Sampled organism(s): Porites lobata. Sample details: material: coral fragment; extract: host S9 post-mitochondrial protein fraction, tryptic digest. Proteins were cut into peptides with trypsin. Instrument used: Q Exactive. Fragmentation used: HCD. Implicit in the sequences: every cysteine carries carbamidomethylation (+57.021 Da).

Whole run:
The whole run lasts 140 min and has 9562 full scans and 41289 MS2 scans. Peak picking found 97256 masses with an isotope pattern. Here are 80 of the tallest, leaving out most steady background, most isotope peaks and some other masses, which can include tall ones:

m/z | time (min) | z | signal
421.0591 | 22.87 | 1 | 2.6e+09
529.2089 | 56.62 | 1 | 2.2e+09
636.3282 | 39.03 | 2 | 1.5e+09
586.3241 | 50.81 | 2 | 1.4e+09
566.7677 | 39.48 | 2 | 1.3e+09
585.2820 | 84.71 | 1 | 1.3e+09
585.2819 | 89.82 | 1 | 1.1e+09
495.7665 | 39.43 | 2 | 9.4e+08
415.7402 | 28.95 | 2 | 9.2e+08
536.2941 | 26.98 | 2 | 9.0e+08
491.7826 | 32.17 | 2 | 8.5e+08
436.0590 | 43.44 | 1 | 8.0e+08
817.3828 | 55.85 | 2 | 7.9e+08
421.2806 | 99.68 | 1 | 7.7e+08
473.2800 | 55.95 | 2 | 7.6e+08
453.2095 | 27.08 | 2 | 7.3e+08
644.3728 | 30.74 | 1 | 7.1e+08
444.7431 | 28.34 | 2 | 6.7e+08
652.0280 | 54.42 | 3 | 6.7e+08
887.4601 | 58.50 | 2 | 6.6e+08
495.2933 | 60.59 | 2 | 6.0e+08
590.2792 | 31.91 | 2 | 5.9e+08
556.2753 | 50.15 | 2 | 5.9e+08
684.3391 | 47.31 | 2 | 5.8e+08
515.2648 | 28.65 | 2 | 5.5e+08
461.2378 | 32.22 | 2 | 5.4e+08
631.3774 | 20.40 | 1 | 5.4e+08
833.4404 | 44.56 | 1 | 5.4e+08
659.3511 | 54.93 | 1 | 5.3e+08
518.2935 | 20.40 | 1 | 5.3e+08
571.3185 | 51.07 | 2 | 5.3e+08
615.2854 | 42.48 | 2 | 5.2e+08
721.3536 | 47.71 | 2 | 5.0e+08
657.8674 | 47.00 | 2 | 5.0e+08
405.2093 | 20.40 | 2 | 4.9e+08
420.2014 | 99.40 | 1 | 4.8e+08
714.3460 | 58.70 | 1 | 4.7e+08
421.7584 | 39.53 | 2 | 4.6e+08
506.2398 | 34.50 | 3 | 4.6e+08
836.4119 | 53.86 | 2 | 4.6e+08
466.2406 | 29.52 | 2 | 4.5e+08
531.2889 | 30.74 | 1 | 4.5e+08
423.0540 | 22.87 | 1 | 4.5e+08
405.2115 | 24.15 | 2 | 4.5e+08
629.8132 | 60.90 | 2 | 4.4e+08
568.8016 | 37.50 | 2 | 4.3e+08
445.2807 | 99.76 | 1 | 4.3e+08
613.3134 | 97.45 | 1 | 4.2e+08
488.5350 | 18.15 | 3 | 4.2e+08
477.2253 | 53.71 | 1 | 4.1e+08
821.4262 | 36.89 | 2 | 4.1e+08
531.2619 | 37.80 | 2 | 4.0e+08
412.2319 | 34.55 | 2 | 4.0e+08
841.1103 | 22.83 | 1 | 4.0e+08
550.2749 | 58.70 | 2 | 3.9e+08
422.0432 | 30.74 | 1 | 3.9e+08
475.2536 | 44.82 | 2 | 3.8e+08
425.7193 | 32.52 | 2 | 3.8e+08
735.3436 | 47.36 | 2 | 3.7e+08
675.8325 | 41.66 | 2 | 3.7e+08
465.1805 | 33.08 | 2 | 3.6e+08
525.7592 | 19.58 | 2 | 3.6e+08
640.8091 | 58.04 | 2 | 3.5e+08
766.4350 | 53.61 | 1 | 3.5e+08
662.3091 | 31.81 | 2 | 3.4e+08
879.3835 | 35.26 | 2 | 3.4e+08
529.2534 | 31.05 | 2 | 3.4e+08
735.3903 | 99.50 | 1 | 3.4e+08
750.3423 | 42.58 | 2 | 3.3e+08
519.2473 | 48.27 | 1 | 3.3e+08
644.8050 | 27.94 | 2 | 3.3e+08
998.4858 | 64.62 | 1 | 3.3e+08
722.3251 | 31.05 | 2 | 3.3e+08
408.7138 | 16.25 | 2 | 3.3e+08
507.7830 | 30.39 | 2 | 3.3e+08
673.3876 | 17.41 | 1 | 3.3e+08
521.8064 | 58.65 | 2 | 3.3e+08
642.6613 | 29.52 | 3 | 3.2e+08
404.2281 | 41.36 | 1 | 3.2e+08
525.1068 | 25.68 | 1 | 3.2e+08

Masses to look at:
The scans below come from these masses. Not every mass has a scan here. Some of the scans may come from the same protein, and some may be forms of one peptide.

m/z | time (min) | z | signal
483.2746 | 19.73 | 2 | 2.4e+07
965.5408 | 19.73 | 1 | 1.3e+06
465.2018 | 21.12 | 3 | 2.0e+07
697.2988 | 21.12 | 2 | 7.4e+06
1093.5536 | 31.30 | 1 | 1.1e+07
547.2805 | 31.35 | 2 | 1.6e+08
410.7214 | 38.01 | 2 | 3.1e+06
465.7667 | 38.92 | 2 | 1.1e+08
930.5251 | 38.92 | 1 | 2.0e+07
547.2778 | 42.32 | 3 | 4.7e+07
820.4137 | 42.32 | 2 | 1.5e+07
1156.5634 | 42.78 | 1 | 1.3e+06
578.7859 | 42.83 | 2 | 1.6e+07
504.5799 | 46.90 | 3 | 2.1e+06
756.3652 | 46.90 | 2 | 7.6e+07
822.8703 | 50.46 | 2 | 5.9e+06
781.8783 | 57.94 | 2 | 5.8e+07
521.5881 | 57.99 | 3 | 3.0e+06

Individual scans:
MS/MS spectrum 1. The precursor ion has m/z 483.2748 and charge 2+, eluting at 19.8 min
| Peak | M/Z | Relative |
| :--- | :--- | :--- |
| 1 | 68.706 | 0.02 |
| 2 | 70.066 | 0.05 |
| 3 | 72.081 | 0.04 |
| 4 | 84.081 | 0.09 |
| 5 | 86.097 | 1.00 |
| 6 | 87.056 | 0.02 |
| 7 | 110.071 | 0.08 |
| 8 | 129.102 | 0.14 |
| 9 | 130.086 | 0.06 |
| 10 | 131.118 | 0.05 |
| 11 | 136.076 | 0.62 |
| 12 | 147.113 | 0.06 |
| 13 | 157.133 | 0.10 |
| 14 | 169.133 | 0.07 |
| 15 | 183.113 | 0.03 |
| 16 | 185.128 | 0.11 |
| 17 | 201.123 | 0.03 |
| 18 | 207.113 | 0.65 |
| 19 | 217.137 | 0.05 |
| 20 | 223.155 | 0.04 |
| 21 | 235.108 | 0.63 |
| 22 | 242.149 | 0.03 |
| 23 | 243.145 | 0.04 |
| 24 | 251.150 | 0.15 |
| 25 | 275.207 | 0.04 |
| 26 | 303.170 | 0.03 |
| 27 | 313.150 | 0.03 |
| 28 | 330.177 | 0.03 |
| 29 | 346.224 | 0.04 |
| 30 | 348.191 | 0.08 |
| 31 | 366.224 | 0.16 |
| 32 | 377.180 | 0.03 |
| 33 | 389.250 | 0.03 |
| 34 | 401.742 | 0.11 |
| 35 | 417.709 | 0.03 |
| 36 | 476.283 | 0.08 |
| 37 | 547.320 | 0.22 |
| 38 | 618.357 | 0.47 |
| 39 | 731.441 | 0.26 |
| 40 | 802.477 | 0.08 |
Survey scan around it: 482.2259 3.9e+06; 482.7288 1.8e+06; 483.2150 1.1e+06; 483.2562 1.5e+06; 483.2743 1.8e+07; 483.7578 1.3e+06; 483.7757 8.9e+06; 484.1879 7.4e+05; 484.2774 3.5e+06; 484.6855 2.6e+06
Peptide call: YAIAASNKK [0.99]
Ion assignments: 84.081 imm(K-NH3), 86.097 imm(L/I), 87.056 imm(N), 129.102 y1-H2O, 130.086 y1-NH3, 136.076 imm(Y), 147.113 y1, 157.133 AI-CO internal, 185.128 AI internal, 207.113 a2, 235.108 b2, 243.145 NK internal, 275.207 y2, 330.177 SNK internal, 348.191 b3, 366.224 y7++, 389.250 y3, 401.742 y8++, 476.283 y4, 547.320 y5, 618.357 y6, 731.441 y7, 802.477 y8

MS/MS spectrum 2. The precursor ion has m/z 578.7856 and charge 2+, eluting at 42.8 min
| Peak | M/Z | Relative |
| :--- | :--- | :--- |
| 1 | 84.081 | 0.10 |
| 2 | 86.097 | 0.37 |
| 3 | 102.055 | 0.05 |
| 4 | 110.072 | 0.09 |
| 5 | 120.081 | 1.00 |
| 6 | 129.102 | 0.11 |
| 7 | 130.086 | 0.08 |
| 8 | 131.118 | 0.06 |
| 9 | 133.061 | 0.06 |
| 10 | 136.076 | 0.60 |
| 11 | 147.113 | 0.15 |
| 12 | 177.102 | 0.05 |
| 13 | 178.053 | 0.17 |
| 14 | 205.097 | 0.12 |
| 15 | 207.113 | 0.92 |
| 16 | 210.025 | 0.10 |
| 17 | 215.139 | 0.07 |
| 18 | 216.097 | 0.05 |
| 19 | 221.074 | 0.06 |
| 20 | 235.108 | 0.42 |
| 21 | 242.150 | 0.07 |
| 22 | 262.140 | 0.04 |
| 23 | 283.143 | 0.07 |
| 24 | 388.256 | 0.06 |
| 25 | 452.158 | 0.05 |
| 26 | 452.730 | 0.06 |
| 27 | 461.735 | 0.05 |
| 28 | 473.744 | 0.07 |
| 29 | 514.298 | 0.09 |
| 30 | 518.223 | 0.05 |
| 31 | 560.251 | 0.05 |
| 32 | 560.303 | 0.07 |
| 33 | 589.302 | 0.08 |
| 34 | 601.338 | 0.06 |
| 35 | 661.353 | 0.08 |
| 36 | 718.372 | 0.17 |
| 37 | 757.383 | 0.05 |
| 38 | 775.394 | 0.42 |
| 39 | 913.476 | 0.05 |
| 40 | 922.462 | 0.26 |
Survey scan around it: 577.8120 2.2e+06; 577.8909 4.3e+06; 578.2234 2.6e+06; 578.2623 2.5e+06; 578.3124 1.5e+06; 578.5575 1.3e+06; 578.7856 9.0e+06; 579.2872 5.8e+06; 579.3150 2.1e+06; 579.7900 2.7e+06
Peptide call: AYFGGTGDQLK [0.99]
Ion assignments: 84.081 imm(K-NH3), 86.097 imm(L/I), 120.081 imm(F), 129.102 y1-H2O, 130.086 y1-NH3, 136.076 imm(Y), 147.113 y1, 177.102 FG-CO internal, 205.097 FG internal, 207.113 a2, 216.097 GGT internal, 235.108 b2, 242.150 QL internal, 388.256 y3, 452.730 y9-H2O++, 461.735 y9++, 560.303 y5, 661.353 y6, 718.372 y7, 757.383 y8-H2O, 775.394 y8, 922.462 y9

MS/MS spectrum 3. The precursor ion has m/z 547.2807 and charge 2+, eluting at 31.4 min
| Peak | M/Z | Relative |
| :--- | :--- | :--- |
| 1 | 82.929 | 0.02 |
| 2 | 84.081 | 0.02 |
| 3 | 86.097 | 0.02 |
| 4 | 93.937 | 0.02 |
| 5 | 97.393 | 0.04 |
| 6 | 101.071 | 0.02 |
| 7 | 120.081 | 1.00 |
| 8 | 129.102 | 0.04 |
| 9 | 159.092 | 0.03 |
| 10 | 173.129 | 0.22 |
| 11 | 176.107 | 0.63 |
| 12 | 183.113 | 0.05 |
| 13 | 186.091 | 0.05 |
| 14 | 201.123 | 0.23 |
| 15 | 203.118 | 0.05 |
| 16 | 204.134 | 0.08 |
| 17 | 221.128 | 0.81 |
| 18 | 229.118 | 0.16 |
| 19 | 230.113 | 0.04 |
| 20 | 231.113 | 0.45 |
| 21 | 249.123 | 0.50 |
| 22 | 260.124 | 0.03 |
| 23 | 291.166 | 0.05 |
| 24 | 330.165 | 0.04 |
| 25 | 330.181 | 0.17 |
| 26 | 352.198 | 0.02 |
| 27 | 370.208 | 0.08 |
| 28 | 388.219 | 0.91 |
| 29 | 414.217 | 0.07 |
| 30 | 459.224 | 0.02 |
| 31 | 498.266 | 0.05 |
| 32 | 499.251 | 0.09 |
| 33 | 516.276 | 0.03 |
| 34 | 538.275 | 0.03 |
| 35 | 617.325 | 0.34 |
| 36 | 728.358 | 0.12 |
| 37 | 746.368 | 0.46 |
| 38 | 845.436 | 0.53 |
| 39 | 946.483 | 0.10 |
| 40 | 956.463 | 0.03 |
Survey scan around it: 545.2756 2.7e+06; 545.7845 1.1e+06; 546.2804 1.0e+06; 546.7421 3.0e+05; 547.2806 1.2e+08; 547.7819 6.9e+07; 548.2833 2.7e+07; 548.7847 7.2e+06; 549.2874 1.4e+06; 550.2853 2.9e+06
Peptide call: FTVETQPSGK [0.99]
Ion assignments: 84.081 imm(K-NH3), 101.071 imm(Q), 120.081 imm(F), 129.102 y1-H2O, 173.129 TV-CO internal, 183.113 TV-H2O internal, 201.123 TV internal, 204.134 y2, 221.128 a2, 229.118 VE internal, 230.113 TQ internal, 231.113 b2-H2O, 249.123 b2, 291.166 y3, 330.165 TVE internal, 330.181 b3-H2O, 370.208 y4-H2O, 388.219 y4, 414.217 y8-H2O++, 459.224 b4-H2O, 498.266 y5-H2O, 499.251 y5-NH3, 516.276 y5, 538.275 precursor-H2O++, 617.325 y6, 728.358 y7-H2O, 746.368 y7, 845.436 y8, 946.483 y9

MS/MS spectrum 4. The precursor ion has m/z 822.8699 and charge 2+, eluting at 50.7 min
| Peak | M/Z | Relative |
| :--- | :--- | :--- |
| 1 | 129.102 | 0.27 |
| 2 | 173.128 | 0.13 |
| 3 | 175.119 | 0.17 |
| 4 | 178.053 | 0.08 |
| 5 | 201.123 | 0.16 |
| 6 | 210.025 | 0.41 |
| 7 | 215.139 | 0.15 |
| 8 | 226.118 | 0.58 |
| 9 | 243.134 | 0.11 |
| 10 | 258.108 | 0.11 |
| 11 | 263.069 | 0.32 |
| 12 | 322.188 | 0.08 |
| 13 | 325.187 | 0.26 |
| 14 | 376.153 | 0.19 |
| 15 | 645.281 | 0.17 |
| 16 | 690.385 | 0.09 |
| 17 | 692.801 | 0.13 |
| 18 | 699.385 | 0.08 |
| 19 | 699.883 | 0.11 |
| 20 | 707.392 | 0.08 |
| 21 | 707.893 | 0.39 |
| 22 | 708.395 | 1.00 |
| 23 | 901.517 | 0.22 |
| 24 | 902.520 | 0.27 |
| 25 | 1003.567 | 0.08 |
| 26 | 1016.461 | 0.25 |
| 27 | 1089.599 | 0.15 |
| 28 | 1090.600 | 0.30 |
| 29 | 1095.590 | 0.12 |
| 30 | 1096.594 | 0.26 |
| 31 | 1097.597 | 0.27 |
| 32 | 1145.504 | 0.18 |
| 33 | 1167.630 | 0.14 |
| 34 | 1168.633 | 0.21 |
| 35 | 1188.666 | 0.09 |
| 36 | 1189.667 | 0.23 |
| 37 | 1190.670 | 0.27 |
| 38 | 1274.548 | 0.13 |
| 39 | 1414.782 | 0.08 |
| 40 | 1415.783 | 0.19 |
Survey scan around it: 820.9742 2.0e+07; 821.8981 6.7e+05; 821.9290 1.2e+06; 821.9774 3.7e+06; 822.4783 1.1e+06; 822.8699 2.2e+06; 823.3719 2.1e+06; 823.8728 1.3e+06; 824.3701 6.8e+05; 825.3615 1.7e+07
Peptide call: LEQEEGSNICYFR [0.99]
Ion assignments: 175.119 y1, 215.139 a2, 243.134 b2, 322.188 y2, 645.281 y4, 692.801 y11-H2O++, 1016.461 y8, 1145.504 y9, 1274.548 y10

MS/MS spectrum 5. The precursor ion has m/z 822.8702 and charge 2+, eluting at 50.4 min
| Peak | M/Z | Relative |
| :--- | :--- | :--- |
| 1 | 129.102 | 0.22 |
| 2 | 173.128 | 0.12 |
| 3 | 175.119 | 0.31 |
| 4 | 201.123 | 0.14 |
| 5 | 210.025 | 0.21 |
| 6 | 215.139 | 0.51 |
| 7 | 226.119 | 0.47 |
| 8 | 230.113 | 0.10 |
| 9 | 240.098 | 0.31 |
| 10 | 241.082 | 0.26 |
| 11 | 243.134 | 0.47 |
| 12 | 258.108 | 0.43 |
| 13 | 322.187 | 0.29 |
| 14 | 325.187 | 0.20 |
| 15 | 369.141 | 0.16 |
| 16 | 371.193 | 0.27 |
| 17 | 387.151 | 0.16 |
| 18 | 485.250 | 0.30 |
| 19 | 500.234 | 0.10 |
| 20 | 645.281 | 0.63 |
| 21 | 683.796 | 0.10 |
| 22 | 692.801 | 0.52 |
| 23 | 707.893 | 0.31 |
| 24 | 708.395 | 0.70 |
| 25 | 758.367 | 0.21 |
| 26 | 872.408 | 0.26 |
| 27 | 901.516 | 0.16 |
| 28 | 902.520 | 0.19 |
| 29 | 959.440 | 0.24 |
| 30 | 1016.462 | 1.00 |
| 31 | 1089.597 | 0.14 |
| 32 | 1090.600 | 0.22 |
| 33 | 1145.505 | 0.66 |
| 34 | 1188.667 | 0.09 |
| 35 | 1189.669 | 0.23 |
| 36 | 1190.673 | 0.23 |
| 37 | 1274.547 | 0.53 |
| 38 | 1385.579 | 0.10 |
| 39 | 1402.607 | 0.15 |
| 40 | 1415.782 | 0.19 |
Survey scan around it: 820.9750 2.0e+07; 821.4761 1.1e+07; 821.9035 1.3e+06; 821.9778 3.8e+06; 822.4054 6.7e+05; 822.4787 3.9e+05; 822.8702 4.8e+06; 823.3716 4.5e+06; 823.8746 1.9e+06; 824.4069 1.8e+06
The same precursor as scan 4 and at about the same time. Shared peaks include scan 4's b2, y1, y2, y4, y8, y9 and y10.
Peptide call: LEQEEGSNICYFR [0.99]
Ion assignments: 175.119 y1, 215.139 a2, 230.113 EQ-CO internal, 240.098 EQ-H2O internal, 243.134 b2, 258.108 EQ internal, 322.187 y2, 369.141 EQE-H2O internal, 371.193 b3, 387.151 EQE internal, 485.250 y3, 500.234 b4, 645.281 y4, 692.801 y11-H2O++, 758.367 y5, 872.408 y6, 959.440 y7, 1016.462 y8, 1145.505 y9, 1274.547 y10, 1385.579 y11-NH3, 1402.607 y11

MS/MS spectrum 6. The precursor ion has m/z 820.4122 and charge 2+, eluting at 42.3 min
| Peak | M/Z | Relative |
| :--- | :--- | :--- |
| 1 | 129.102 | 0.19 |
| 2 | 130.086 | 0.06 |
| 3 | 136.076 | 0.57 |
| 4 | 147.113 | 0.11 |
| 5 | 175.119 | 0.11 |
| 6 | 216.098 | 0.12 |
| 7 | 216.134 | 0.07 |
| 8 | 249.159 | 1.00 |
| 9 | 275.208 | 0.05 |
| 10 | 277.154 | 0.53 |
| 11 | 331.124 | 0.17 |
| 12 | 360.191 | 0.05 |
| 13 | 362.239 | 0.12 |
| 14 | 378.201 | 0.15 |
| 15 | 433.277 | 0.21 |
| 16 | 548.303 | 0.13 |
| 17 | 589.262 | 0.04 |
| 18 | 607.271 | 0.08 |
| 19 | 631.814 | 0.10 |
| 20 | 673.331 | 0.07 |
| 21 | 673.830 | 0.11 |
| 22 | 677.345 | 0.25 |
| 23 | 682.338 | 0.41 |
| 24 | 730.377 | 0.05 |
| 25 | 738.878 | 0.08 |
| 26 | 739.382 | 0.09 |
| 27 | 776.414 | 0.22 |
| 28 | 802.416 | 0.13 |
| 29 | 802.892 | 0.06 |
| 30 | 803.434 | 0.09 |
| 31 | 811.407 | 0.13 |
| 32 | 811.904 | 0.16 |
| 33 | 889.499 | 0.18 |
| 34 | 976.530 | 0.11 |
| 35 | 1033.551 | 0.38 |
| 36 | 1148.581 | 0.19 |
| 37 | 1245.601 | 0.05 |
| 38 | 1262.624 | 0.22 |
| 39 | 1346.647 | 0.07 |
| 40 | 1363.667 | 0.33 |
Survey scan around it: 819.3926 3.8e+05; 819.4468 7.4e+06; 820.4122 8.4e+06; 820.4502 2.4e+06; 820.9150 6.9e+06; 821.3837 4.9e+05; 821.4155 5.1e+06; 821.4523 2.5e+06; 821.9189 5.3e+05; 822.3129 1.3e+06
Peptide call: YLTNDGSLVEDASKK [0.99]
Ion assignments: 129.102 y1-H2O, 130.086 y1-NH3, 136.076 imm(Y), 147.113 y1, 216.098 TN internal, 216.134 SK internal, 249.159 a2, 275.208 y2, 277.154 b2, 331.124 TND internal, 360.191 b3-H2O, 362.239 y3, 378.201 b3, 433.277 y4, 548.303 y5, 589.262 b5-H2O, 607.271 b5, 631.814 y12++, 673.331 y13-H2O++, 673.830 y13-NH3++, 677.345 y6, 682.338 y13++, 738.878 y14++, 739.382 y14++ isotope, 776.414 y7, 811.407 precursor-H2O++, 811.904 precursor-NH3++, 889.499 y8, 976.530 y9, 1033.551 y10, 1148.581 y11, 1245.601 y12-NH3, 1262.624 y12, 1346.647 y13-NH3, 1363.667 y13

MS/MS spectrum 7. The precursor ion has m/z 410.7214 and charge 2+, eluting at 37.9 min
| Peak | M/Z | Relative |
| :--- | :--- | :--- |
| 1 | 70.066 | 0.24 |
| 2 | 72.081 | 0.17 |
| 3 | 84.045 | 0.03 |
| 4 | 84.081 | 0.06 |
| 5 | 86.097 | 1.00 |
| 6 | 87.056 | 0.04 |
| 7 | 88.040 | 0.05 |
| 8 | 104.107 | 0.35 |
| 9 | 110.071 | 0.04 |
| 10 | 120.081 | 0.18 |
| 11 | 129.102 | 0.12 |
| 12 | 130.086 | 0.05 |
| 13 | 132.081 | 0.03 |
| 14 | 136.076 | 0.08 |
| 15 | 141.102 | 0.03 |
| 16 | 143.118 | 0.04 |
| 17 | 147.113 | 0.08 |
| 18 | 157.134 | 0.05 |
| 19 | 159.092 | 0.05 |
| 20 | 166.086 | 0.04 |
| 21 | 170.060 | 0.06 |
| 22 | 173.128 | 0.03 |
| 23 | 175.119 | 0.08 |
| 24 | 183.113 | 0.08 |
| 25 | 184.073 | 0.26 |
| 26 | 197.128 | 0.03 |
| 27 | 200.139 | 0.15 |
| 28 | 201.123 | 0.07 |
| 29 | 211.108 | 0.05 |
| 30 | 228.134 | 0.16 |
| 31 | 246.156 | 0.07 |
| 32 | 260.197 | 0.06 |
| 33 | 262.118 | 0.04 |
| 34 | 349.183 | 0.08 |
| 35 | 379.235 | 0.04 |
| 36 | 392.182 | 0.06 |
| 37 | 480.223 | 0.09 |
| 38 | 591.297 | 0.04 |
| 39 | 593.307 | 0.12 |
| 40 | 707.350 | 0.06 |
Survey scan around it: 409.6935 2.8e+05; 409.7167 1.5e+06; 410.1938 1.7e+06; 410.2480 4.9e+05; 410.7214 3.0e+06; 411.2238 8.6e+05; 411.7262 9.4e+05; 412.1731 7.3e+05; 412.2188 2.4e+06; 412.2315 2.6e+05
Peptide call: INLMSSR [0.98]
Ion assignments: 86.097 imm(L/I), 87.056 imm(N), 175.119 y1, 200.139 a2, 211.108 b2-NH3, 228.134 b2, 349.183 y3, 480.223 y4, 593.307 y5, 707.350 y6

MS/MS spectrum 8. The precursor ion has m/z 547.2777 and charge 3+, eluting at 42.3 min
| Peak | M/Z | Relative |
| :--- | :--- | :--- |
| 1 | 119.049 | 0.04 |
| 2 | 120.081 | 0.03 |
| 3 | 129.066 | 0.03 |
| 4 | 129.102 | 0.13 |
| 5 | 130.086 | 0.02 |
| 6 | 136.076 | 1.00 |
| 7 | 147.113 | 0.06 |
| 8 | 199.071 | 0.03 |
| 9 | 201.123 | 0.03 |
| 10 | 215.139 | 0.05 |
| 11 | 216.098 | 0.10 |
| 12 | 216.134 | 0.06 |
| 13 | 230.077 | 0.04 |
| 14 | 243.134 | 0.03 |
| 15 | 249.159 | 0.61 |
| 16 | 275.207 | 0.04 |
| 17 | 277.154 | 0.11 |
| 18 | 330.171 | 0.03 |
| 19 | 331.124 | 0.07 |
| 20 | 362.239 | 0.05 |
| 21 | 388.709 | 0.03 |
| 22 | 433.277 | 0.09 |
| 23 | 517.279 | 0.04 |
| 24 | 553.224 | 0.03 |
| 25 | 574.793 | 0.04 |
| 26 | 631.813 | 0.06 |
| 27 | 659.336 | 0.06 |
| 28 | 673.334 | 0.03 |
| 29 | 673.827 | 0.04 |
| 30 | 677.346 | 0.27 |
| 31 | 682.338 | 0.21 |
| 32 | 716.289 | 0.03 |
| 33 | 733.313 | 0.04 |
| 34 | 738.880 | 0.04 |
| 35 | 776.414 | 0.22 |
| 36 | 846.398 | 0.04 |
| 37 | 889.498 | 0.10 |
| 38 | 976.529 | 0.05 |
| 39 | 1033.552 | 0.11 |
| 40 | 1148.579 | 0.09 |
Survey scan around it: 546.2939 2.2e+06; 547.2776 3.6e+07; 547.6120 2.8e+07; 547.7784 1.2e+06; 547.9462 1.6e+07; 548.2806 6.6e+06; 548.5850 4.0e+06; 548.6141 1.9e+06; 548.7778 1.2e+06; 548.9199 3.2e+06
The same neutral mass as scan 6, in a different charge state and at about the same time. Shared peaks include that scan's y7, y8, y9, y10, y11, y12++, y13++ and y14++.
Peptide call: YLTNDGSLVEDASKK [0.99]
Ion assignments: 129.102 y1-H2O, 130.086 y1-NH3, 136.076 imm(Y), 147.113 y1, 201.123 SL internal, 215.139 LT internal, 216.098 TN internal, 216.134 SK internal, 230.077 ND internal, 249.159 a2, 275.207 y2, 277.154 b2, 330.171 y6-H2O++, 331.124 TND internal, 362.239 y3, 388.709 y7++, 433.277 y4, 517.279 y10++, 574.793 y11++, 631.813 y12++, 659.336 y6-H2O, 673.334 y13-H2O++, 673.827 y13-NH3++, 677.346 y6, 682.338 y13++, 733.313 b7-H2O, 738.880 y14++, 776.414 y7, 846.398 b8-H2O, 889.498 y8, 976.529 y9, 1033.552 y10, 1148.579 y11

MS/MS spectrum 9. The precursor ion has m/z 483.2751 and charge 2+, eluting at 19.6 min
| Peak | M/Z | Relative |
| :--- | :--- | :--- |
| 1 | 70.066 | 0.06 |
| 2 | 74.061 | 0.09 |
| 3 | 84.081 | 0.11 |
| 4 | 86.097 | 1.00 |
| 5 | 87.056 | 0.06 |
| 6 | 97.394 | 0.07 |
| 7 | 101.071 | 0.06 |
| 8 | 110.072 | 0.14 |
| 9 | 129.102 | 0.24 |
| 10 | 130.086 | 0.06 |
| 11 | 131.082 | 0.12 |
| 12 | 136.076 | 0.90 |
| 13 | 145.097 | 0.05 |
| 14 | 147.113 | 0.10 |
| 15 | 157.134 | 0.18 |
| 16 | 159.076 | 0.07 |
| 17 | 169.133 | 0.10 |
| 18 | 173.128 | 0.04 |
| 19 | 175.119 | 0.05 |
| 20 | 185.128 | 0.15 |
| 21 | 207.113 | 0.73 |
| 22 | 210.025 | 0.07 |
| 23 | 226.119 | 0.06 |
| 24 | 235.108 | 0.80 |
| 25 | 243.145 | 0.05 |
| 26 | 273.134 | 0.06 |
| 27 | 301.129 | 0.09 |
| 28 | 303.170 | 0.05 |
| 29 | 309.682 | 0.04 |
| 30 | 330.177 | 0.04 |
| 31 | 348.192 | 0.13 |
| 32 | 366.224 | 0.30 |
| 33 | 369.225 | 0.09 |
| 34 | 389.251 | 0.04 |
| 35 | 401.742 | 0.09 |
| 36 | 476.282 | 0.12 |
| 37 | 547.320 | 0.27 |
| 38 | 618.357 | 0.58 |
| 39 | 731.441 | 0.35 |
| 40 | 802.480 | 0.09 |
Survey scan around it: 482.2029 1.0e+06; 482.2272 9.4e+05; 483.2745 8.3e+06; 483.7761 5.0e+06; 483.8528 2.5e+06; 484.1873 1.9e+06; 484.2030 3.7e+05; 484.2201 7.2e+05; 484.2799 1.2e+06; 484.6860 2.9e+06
The same precursor as scan 1 and at about the same time. The peaks in common include that scan's y3, y4, y5, y6, y7, y7++, y8 and y8++.
Peptide call: YAIAASNKK [0.99]
Ion assignments: 84.081 imm(K-NH3), 86.097 imm(L/I), 87.056 imm(N), 129.102 y1-H2O, 130.086 y1-NH3, 131.082 AS-CO internal, 136.076 imm(Y), 147.113 y1, 157.134 AI-CO internal, 159.076 AS internal, 185.128 AI internal, 207.113 a2, 235.108 b2, 243.145 NK internal, 309.682 y6++, 330.177 SNK internal, 348.192 b3, 366.224 y7++, 389.251 y3, 401.742 y8++, 476.282 y4, 547.320 y5, 618.357 y6, 731.441 y7, 802.480 y8

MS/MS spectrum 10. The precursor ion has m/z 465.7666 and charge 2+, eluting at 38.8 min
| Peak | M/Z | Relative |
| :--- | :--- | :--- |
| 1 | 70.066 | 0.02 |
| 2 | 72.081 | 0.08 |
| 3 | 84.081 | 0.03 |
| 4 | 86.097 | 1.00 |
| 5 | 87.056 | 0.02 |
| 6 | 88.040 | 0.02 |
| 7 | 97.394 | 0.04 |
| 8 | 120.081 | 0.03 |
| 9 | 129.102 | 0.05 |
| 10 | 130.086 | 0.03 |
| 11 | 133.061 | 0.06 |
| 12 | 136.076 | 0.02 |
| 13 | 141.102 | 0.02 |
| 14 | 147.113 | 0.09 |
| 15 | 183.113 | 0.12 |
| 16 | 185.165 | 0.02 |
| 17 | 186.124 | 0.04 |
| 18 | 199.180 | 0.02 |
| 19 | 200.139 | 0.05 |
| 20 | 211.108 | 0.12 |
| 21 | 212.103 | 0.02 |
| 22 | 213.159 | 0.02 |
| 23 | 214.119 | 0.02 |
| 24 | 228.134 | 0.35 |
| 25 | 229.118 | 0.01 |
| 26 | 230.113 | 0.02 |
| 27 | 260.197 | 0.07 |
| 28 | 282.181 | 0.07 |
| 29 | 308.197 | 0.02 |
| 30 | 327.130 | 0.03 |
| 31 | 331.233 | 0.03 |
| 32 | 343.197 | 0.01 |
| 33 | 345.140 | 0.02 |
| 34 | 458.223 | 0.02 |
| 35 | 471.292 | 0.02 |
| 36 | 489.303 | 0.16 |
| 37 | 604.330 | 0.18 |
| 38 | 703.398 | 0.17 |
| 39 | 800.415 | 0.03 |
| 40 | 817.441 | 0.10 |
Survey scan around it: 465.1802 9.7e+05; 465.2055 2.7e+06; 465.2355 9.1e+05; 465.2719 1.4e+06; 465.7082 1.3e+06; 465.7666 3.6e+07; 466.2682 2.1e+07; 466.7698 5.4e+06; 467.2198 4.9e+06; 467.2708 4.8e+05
Peptide call: LNVDGTALK [0.99]
Ion assignments: 72.081 imm(V), 84.081 imm(K-NH3), 86.097 imm(L/I), 87.056 imm(N), 88.040 imm(D), 129.102 y1-H2O, 130.086 y1-NH3, 147.113 y1, 186.124 NV-CO internal, 200.139 a2, 211.108 b2-NH3, 212.103 GTA-H2O internal, 214.119 NV internal, 228.134 b2, 230.113 GTA internal, 260.197 y2, 331.233 y3, 343.197 y7-H2O++, 345.140 DGTA internal, 471.292 y5-H2O, 489.303 y5, 604.330 y6, 703.398 y7, 800.415 y8-NH3, 817.441 y8

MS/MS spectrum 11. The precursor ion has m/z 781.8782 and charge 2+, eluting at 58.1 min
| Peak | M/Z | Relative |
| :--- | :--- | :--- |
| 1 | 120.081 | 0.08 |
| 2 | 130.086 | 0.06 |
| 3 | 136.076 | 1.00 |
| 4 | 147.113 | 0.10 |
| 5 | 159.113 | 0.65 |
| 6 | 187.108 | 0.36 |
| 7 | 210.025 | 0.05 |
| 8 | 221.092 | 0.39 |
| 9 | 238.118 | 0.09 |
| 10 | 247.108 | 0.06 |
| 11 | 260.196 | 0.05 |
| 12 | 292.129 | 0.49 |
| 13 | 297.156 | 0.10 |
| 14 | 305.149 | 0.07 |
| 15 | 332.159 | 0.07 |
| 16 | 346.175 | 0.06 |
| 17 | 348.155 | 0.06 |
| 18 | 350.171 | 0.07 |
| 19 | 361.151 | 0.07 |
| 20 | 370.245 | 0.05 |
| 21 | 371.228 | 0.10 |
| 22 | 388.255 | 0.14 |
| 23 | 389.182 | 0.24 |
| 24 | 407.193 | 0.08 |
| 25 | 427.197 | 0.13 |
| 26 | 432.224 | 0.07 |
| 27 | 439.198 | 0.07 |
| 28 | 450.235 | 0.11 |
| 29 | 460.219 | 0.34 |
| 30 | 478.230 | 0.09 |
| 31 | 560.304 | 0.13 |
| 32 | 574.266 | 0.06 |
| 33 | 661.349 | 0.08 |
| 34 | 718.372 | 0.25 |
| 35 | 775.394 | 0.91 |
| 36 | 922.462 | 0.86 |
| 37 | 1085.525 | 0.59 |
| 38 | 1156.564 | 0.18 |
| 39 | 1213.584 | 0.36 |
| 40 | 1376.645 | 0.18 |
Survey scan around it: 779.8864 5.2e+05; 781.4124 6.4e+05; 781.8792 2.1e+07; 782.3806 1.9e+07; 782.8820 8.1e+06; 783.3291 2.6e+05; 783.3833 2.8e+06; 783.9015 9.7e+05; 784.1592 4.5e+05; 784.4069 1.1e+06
Against scan 2, the neutral mass is about 406.19 Da heavier. The peaks in common include scan 2's y1, y3, y5, y6, y7, y8 and y9.
Peptide call: SVYGAYFGGTGDQLK [0.99]
Ion assignments: 120.081 imm(F), 130.086 y1-NH3, 136.076 imm(Y), 147.113 y1, 159.113 a2, 187.108 b2, 221.092 YG internal, 260.196 y2, 292.129 YGA internal, 332.159 b3-H2O, 350.171 b3, 370.245 y3-H2O, 371.228 y3-NH3, 388.255 y3, 389.182 b4-H2O, 407.193 b4, 439.198 GAYF internal, 450.235 a5, 460.219 b5-H2O, 478.230 b5, 560.304 y5, 661.349 y6, 718.372 y7, 775.394 y8, 922.462 y9, 1085.525 y10, 1156.564 y11, 1213.584 y12, 1376.645 y13

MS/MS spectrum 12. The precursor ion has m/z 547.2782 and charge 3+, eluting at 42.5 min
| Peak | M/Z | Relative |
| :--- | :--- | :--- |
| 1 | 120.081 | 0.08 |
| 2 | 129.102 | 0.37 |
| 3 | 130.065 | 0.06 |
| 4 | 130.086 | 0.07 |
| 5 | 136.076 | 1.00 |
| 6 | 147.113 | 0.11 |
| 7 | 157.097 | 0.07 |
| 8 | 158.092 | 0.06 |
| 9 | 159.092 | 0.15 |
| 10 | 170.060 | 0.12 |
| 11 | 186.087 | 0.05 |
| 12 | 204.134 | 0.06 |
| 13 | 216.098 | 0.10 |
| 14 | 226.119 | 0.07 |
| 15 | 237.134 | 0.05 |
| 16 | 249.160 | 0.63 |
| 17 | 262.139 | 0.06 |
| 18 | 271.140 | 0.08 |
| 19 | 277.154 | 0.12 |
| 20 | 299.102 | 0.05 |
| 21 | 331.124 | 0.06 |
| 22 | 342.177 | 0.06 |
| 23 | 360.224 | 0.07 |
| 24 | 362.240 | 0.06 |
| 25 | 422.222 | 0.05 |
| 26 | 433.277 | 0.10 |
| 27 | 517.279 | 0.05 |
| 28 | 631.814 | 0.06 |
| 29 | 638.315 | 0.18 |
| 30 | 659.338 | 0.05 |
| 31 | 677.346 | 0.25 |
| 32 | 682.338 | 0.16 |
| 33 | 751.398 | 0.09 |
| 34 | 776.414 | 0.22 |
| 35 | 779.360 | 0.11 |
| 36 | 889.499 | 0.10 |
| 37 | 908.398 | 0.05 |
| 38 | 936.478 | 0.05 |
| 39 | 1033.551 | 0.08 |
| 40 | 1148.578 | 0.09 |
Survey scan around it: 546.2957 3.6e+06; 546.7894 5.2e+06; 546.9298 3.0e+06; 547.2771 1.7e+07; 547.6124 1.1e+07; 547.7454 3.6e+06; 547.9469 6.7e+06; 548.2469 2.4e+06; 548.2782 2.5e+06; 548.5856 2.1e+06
The same precursor as scan 8 and at about the same time. Recurring here: that scan's y6, y7, y8, y10, y10++, y11, y12++ and y13++.
Peptide call: YLTNDGSLVEDASKK [0.99]
Ion assignments: 129.102 y1-H2O, 130.086 y1-NH3, 136.076 imm(Y), 147.113 y1, 216.098 TN internal, 249.160 a2, 277.154 b2, 331.124 TND internal, 362.240 y3, 433.277 y4, 517.279 y10++, 631.814 y12++, 659.338 y6-H2O, 677.346 y6, 682.338 y13++, 776.414 y7, 889.499 y8, 1033.551 y10, 1148.578 y11

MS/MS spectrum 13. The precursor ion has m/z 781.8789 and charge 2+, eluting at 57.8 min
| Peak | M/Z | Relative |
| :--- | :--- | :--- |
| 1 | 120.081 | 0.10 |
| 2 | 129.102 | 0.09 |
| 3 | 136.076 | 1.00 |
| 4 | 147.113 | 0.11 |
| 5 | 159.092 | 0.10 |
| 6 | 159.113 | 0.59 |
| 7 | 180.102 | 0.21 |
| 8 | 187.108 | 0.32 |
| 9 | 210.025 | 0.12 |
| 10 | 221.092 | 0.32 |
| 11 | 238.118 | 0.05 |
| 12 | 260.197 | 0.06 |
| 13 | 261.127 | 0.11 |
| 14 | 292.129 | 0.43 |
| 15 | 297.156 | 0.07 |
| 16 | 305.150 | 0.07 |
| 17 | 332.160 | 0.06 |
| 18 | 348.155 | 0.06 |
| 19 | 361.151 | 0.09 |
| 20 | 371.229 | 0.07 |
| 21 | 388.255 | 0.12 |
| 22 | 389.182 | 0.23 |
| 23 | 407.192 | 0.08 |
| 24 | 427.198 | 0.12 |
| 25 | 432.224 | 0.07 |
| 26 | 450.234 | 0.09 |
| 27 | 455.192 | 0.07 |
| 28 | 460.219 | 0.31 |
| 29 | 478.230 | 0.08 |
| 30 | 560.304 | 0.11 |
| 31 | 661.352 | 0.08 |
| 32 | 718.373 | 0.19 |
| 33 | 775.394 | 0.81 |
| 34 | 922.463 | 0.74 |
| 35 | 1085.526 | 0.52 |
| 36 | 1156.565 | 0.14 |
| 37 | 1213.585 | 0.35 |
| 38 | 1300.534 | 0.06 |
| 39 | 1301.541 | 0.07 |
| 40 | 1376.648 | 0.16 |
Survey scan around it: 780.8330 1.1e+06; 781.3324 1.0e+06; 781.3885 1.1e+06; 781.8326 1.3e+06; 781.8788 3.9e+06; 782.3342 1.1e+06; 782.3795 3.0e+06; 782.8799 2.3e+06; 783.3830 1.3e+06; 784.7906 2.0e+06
The same precursor as scan 11 and at about the same time. Shared peaks include scan 11's y6, y7, y8, y9, y10, y11, y12 and y13.
Peptide call: SVYGAYFGGTGDQLK [0.99]
Ion assignments: 120.081 imm(F), 129.102 y1-H2O, 136.076 imm(Y), 147.113 y1, 159.113 a2, 187.108 b2, 221.092 YG internal, 260.197 y2, 292.129 YGA internal, 332.160 b3-H2O, 371.229 y3-NH3, 388.255 y3, 389.182 b4-H2O, 407.192 b4, 450.234 a5, 455.192 YGAY internal, 460.219 b5-H2O, 478.230 b5, 560.304 y5, 661.352 y6, 718.373 y7, 775.394 y8, 922.463 y9, 1085.526 y10, 1156.565 y11, 1213.585 y12, 1376.648 y13

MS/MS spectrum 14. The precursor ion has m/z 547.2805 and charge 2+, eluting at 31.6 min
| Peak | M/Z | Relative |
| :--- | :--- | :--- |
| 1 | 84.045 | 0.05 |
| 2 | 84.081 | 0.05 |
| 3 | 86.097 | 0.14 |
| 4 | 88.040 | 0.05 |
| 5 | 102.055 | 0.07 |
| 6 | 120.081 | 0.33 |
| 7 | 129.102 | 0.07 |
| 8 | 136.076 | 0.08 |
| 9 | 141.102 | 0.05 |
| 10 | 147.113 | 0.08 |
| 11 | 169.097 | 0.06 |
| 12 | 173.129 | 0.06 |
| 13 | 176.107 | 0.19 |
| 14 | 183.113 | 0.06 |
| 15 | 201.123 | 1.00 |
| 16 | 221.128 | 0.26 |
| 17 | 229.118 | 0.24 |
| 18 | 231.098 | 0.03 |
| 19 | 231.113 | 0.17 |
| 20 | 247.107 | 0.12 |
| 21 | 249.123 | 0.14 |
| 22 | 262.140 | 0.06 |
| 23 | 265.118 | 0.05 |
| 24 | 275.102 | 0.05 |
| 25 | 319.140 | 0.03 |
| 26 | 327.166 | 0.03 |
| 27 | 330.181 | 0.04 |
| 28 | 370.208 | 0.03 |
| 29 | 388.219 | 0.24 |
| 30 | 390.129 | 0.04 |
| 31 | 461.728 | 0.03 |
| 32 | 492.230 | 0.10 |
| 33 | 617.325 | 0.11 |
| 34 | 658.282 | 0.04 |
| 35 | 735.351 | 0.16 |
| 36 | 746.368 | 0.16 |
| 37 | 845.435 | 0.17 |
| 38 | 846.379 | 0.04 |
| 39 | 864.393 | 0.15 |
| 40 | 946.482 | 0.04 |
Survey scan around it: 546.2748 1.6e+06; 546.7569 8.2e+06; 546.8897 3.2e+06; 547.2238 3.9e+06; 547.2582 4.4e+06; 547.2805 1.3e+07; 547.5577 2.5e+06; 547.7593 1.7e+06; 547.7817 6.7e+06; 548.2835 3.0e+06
Same precursor as scan 3 and at about the same time. The peaks in common include that scan's b2, y4, y6, y7, y8 and y9.
Peptide call: FTVETQPSGK [0.99]
Ion assignments: 84.045 imm(E-H2O), 84.081 imm(K-NH3), 102.055 imm(E), 120.081 imm(F), 129.102 y1-H2O, 147.113 y1, 221.128 a2, 231.113 b2-H2O, 249.123 b2, 327.166 TQP internal, 330.181 b3-H2O, 370.208 y4-H2O, 388.219 y4, 617.325 y6, 746.368 y7, 845.435 y8, 946.482 y9

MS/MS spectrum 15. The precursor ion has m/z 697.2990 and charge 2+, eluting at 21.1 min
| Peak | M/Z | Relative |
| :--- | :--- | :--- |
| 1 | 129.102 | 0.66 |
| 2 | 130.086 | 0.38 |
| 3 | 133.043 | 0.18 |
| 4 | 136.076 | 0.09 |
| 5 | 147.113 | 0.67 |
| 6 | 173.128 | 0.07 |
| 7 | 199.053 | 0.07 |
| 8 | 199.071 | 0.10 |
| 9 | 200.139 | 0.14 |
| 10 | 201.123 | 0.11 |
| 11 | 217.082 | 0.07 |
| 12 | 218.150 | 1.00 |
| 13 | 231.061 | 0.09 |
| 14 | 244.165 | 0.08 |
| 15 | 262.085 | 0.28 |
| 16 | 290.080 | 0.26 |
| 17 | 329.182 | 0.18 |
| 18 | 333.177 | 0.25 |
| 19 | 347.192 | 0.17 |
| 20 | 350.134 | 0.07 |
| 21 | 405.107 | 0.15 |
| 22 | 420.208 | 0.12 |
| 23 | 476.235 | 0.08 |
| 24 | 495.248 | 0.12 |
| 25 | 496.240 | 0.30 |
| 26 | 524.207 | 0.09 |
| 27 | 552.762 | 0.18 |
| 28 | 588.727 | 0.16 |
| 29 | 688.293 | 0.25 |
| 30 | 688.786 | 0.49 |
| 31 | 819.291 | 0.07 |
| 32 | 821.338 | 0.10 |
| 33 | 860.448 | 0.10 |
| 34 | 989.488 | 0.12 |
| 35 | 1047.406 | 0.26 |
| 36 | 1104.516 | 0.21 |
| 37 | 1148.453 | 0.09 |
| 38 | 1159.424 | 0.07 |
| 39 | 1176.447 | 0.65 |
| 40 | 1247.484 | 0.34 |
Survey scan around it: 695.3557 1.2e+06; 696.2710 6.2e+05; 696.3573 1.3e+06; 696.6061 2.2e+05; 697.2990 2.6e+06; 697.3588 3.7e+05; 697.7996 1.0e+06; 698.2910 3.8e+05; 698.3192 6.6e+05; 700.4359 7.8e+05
Peptide call: CEDEERVEEAK [0.99]
Ion assignments: 129.102 y1-H2O, 130.086 y1-NH3, 133.043 a1, 147.113 y1, 200.139 y2-H2O, 201.123 y2-NH3, 218.150 y2, 262.085 a2, 290.080 b2, 329.182 y3-H2O, 347.192 y3, 405.107 b3, 476.235 y4, 495.248 y8++, 524.207 b8++, 552.762 y9++, 588.727 b9++, 688.293 precursor-H2O++, 688.786 precursor-NH3++, 819.291 b6, 860.448 y7, 989.488 y8, 1047.406 b8, 1104.516 y9, 1148.453 a9, 1159.424 b9-NH3, 1176.447 b9, 1247.484 b10

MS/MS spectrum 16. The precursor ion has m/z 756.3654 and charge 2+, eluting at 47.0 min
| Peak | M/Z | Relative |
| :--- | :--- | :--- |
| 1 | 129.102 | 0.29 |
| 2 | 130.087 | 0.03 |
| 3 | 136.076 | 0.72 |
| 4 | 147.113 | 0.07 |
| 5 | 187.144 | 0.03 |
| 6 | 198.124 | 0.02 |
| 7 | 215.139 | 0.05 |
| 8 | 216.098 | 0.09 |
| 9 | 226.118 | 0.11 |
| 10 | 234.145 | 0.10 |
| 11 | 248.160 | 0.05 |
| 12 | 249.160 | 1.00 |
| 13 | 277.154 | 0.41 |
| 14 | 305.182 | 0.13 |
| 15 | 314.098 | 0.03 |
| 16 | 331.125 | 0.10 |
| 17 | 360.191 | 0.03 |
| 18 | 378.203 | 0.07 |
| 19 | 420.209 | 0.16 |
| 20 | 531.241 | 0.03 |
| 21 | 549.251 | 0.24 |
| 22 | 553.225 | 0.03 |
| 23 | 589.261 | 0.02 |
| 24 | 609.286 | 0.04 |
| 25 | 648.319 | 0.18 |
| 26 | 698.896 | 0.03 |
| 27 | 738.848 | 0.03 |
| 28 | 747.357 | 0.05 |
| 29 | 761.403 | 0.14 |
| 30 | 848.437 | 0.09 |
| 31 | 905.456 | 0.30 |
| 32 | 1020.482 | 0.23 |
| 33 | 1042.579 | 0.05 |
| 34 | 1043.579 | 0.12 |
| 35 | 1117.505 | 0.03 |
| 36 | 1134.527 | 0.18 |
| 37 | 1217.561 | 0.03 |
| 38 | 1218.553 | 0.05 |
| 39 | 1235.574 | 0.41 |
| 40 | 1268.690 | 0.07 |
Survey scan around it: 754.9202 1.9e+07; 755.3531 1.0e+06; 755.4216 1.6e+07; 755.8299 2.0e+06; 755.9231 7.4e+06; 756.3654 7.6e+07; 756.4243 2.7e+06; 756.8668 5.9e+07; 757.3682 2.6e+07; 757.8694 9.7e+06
Compared with scan 6, the neutral mass is about 128.09 Da lighter. The peaks in common include that scan's b2, b3 and y1. Shifted by that mass: scan 6's y3 to 234.145 (y2 here), y4 to 305.182 (y3 here), y5 to 420.209 (y4 here), y6 to 549.251 (y5 here), y7 to 648.319 (y6 here).
Peptide call: YLTNDGSLVEDASK [0.99]
Ion assignments: 129.102 y1-H2O, 130.087 y1-NH3, 136.076 imm(Y), 147.113 y1, 187.144 LT-CO internal, 215.139 LT internal, 216.098 TN internal, 234.145 y2, 249.160 a2, 277.154 b2, 305.182 y3, 331.125 TND internal, 360.191 b3-H2O, 378.203 b3, 420.209 y4, 531.241 y5-H2O, 549.251 y5, 589.261 b5-H2O, 609.286 y12-H2O++, 648.319 y6, 747.357 precursor-H2O++, 761.403 y7, 848.437 y8, 905.456 y9, 1020.482 y10, 1117.505 y11-NH3, 1134.527 y11, 1217.561 y12-H2O, 1218.553 y12-NH3, 1235.574 y12

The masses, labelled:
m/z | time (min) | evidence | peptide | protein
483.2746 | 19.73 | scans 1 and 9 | YAIAASNKK | Fascin-like domain-containing protein (A0ABN8QFW9)
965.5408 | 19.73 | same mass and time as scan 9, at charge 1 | YAIAASNKK | Fascin-like domain-containing protein (A0ABN8QFW9)
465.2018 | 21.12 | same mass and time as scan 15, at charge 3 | CEDEERVEEAK | Fascin-like domain-containing protein (A0ABN8QFW9)
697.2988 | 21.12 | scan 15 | CEDEERVEEAK | Fascin-like domain-containing protein (A0ABN8QFW9)
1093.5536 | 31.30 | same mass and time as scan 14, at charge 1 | FTVETQPSGK | Fascin-like domain-containing protein (A0ABN8QFW9)
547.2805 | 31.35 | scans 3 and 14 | FTVETQPSGK | Fascin-like domain-containing protein (A0ABN8QFW9)
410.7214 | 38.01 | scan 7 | INLMSSR | Fascin-like domain-containing protein (A0ABN8QFW9)
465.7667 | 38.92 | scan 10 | LNVDGTALK | Fascin-like domain-containing protein (A0ABN8QFW9)
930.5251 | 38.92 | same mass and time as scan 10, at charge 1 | LNVDGTALK | Fascin-like domain-containing protein (A0ABN8QFW9)
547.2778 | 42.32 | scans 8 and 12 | YLTNDGSLVEDASKK | Fascin-like domain-containing protein (A0ABN8QFW9)
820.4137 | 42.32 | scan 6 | YLTNDGSLVEDASKK | Fascin-like domain-containing protein (A0ABN8QFW9)
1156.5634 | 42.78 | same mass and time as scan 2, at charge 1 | AYFGGTGDQLK | Fascin-like domain-containing protein (A0ABN8QFW9)
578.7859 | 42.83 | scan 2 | AYFGGTGDQLK | Fascin-like domain-containing protein (A0ABN8QFW9)
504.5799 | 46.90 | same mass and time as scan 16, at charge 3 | YLTNDGSLVEDASK | Fascin-like domain-containing protein (A0ABN8QFW9)
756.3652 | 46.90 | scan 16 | YLTNDGSLVEDASK | Fascin-like domain-containing protein (A0ABN8QFW9)
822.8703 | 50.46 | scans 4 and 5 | LEQEEGSNICYFR | Fascin-like domain-containing protein (A0ABN8QFW9)
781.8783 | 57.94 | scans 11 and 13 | SVYGAYFGGTGDQLK | Fascin-like domain-containing protein (A0ABN8QFW9)
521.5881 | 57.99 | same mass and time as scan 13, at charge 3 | SVYGAYFGGTGDQLK | Fascin-like domain-containing protein (A0ABN8QFW9)

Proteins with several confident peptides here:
- Scans 1, 2, 3, 4, 5, 6, 7, 8, 9, 10, 11, 12, 13, 14, 15 and 16: 10 peptides of Fascin-like domain-containing protein (PLOB_00005541, A0ABN8QFW9). These scans cover residues 42-50, 57-69, 86-106, 111-125, 146-152 and 191-214 of its 499 residues.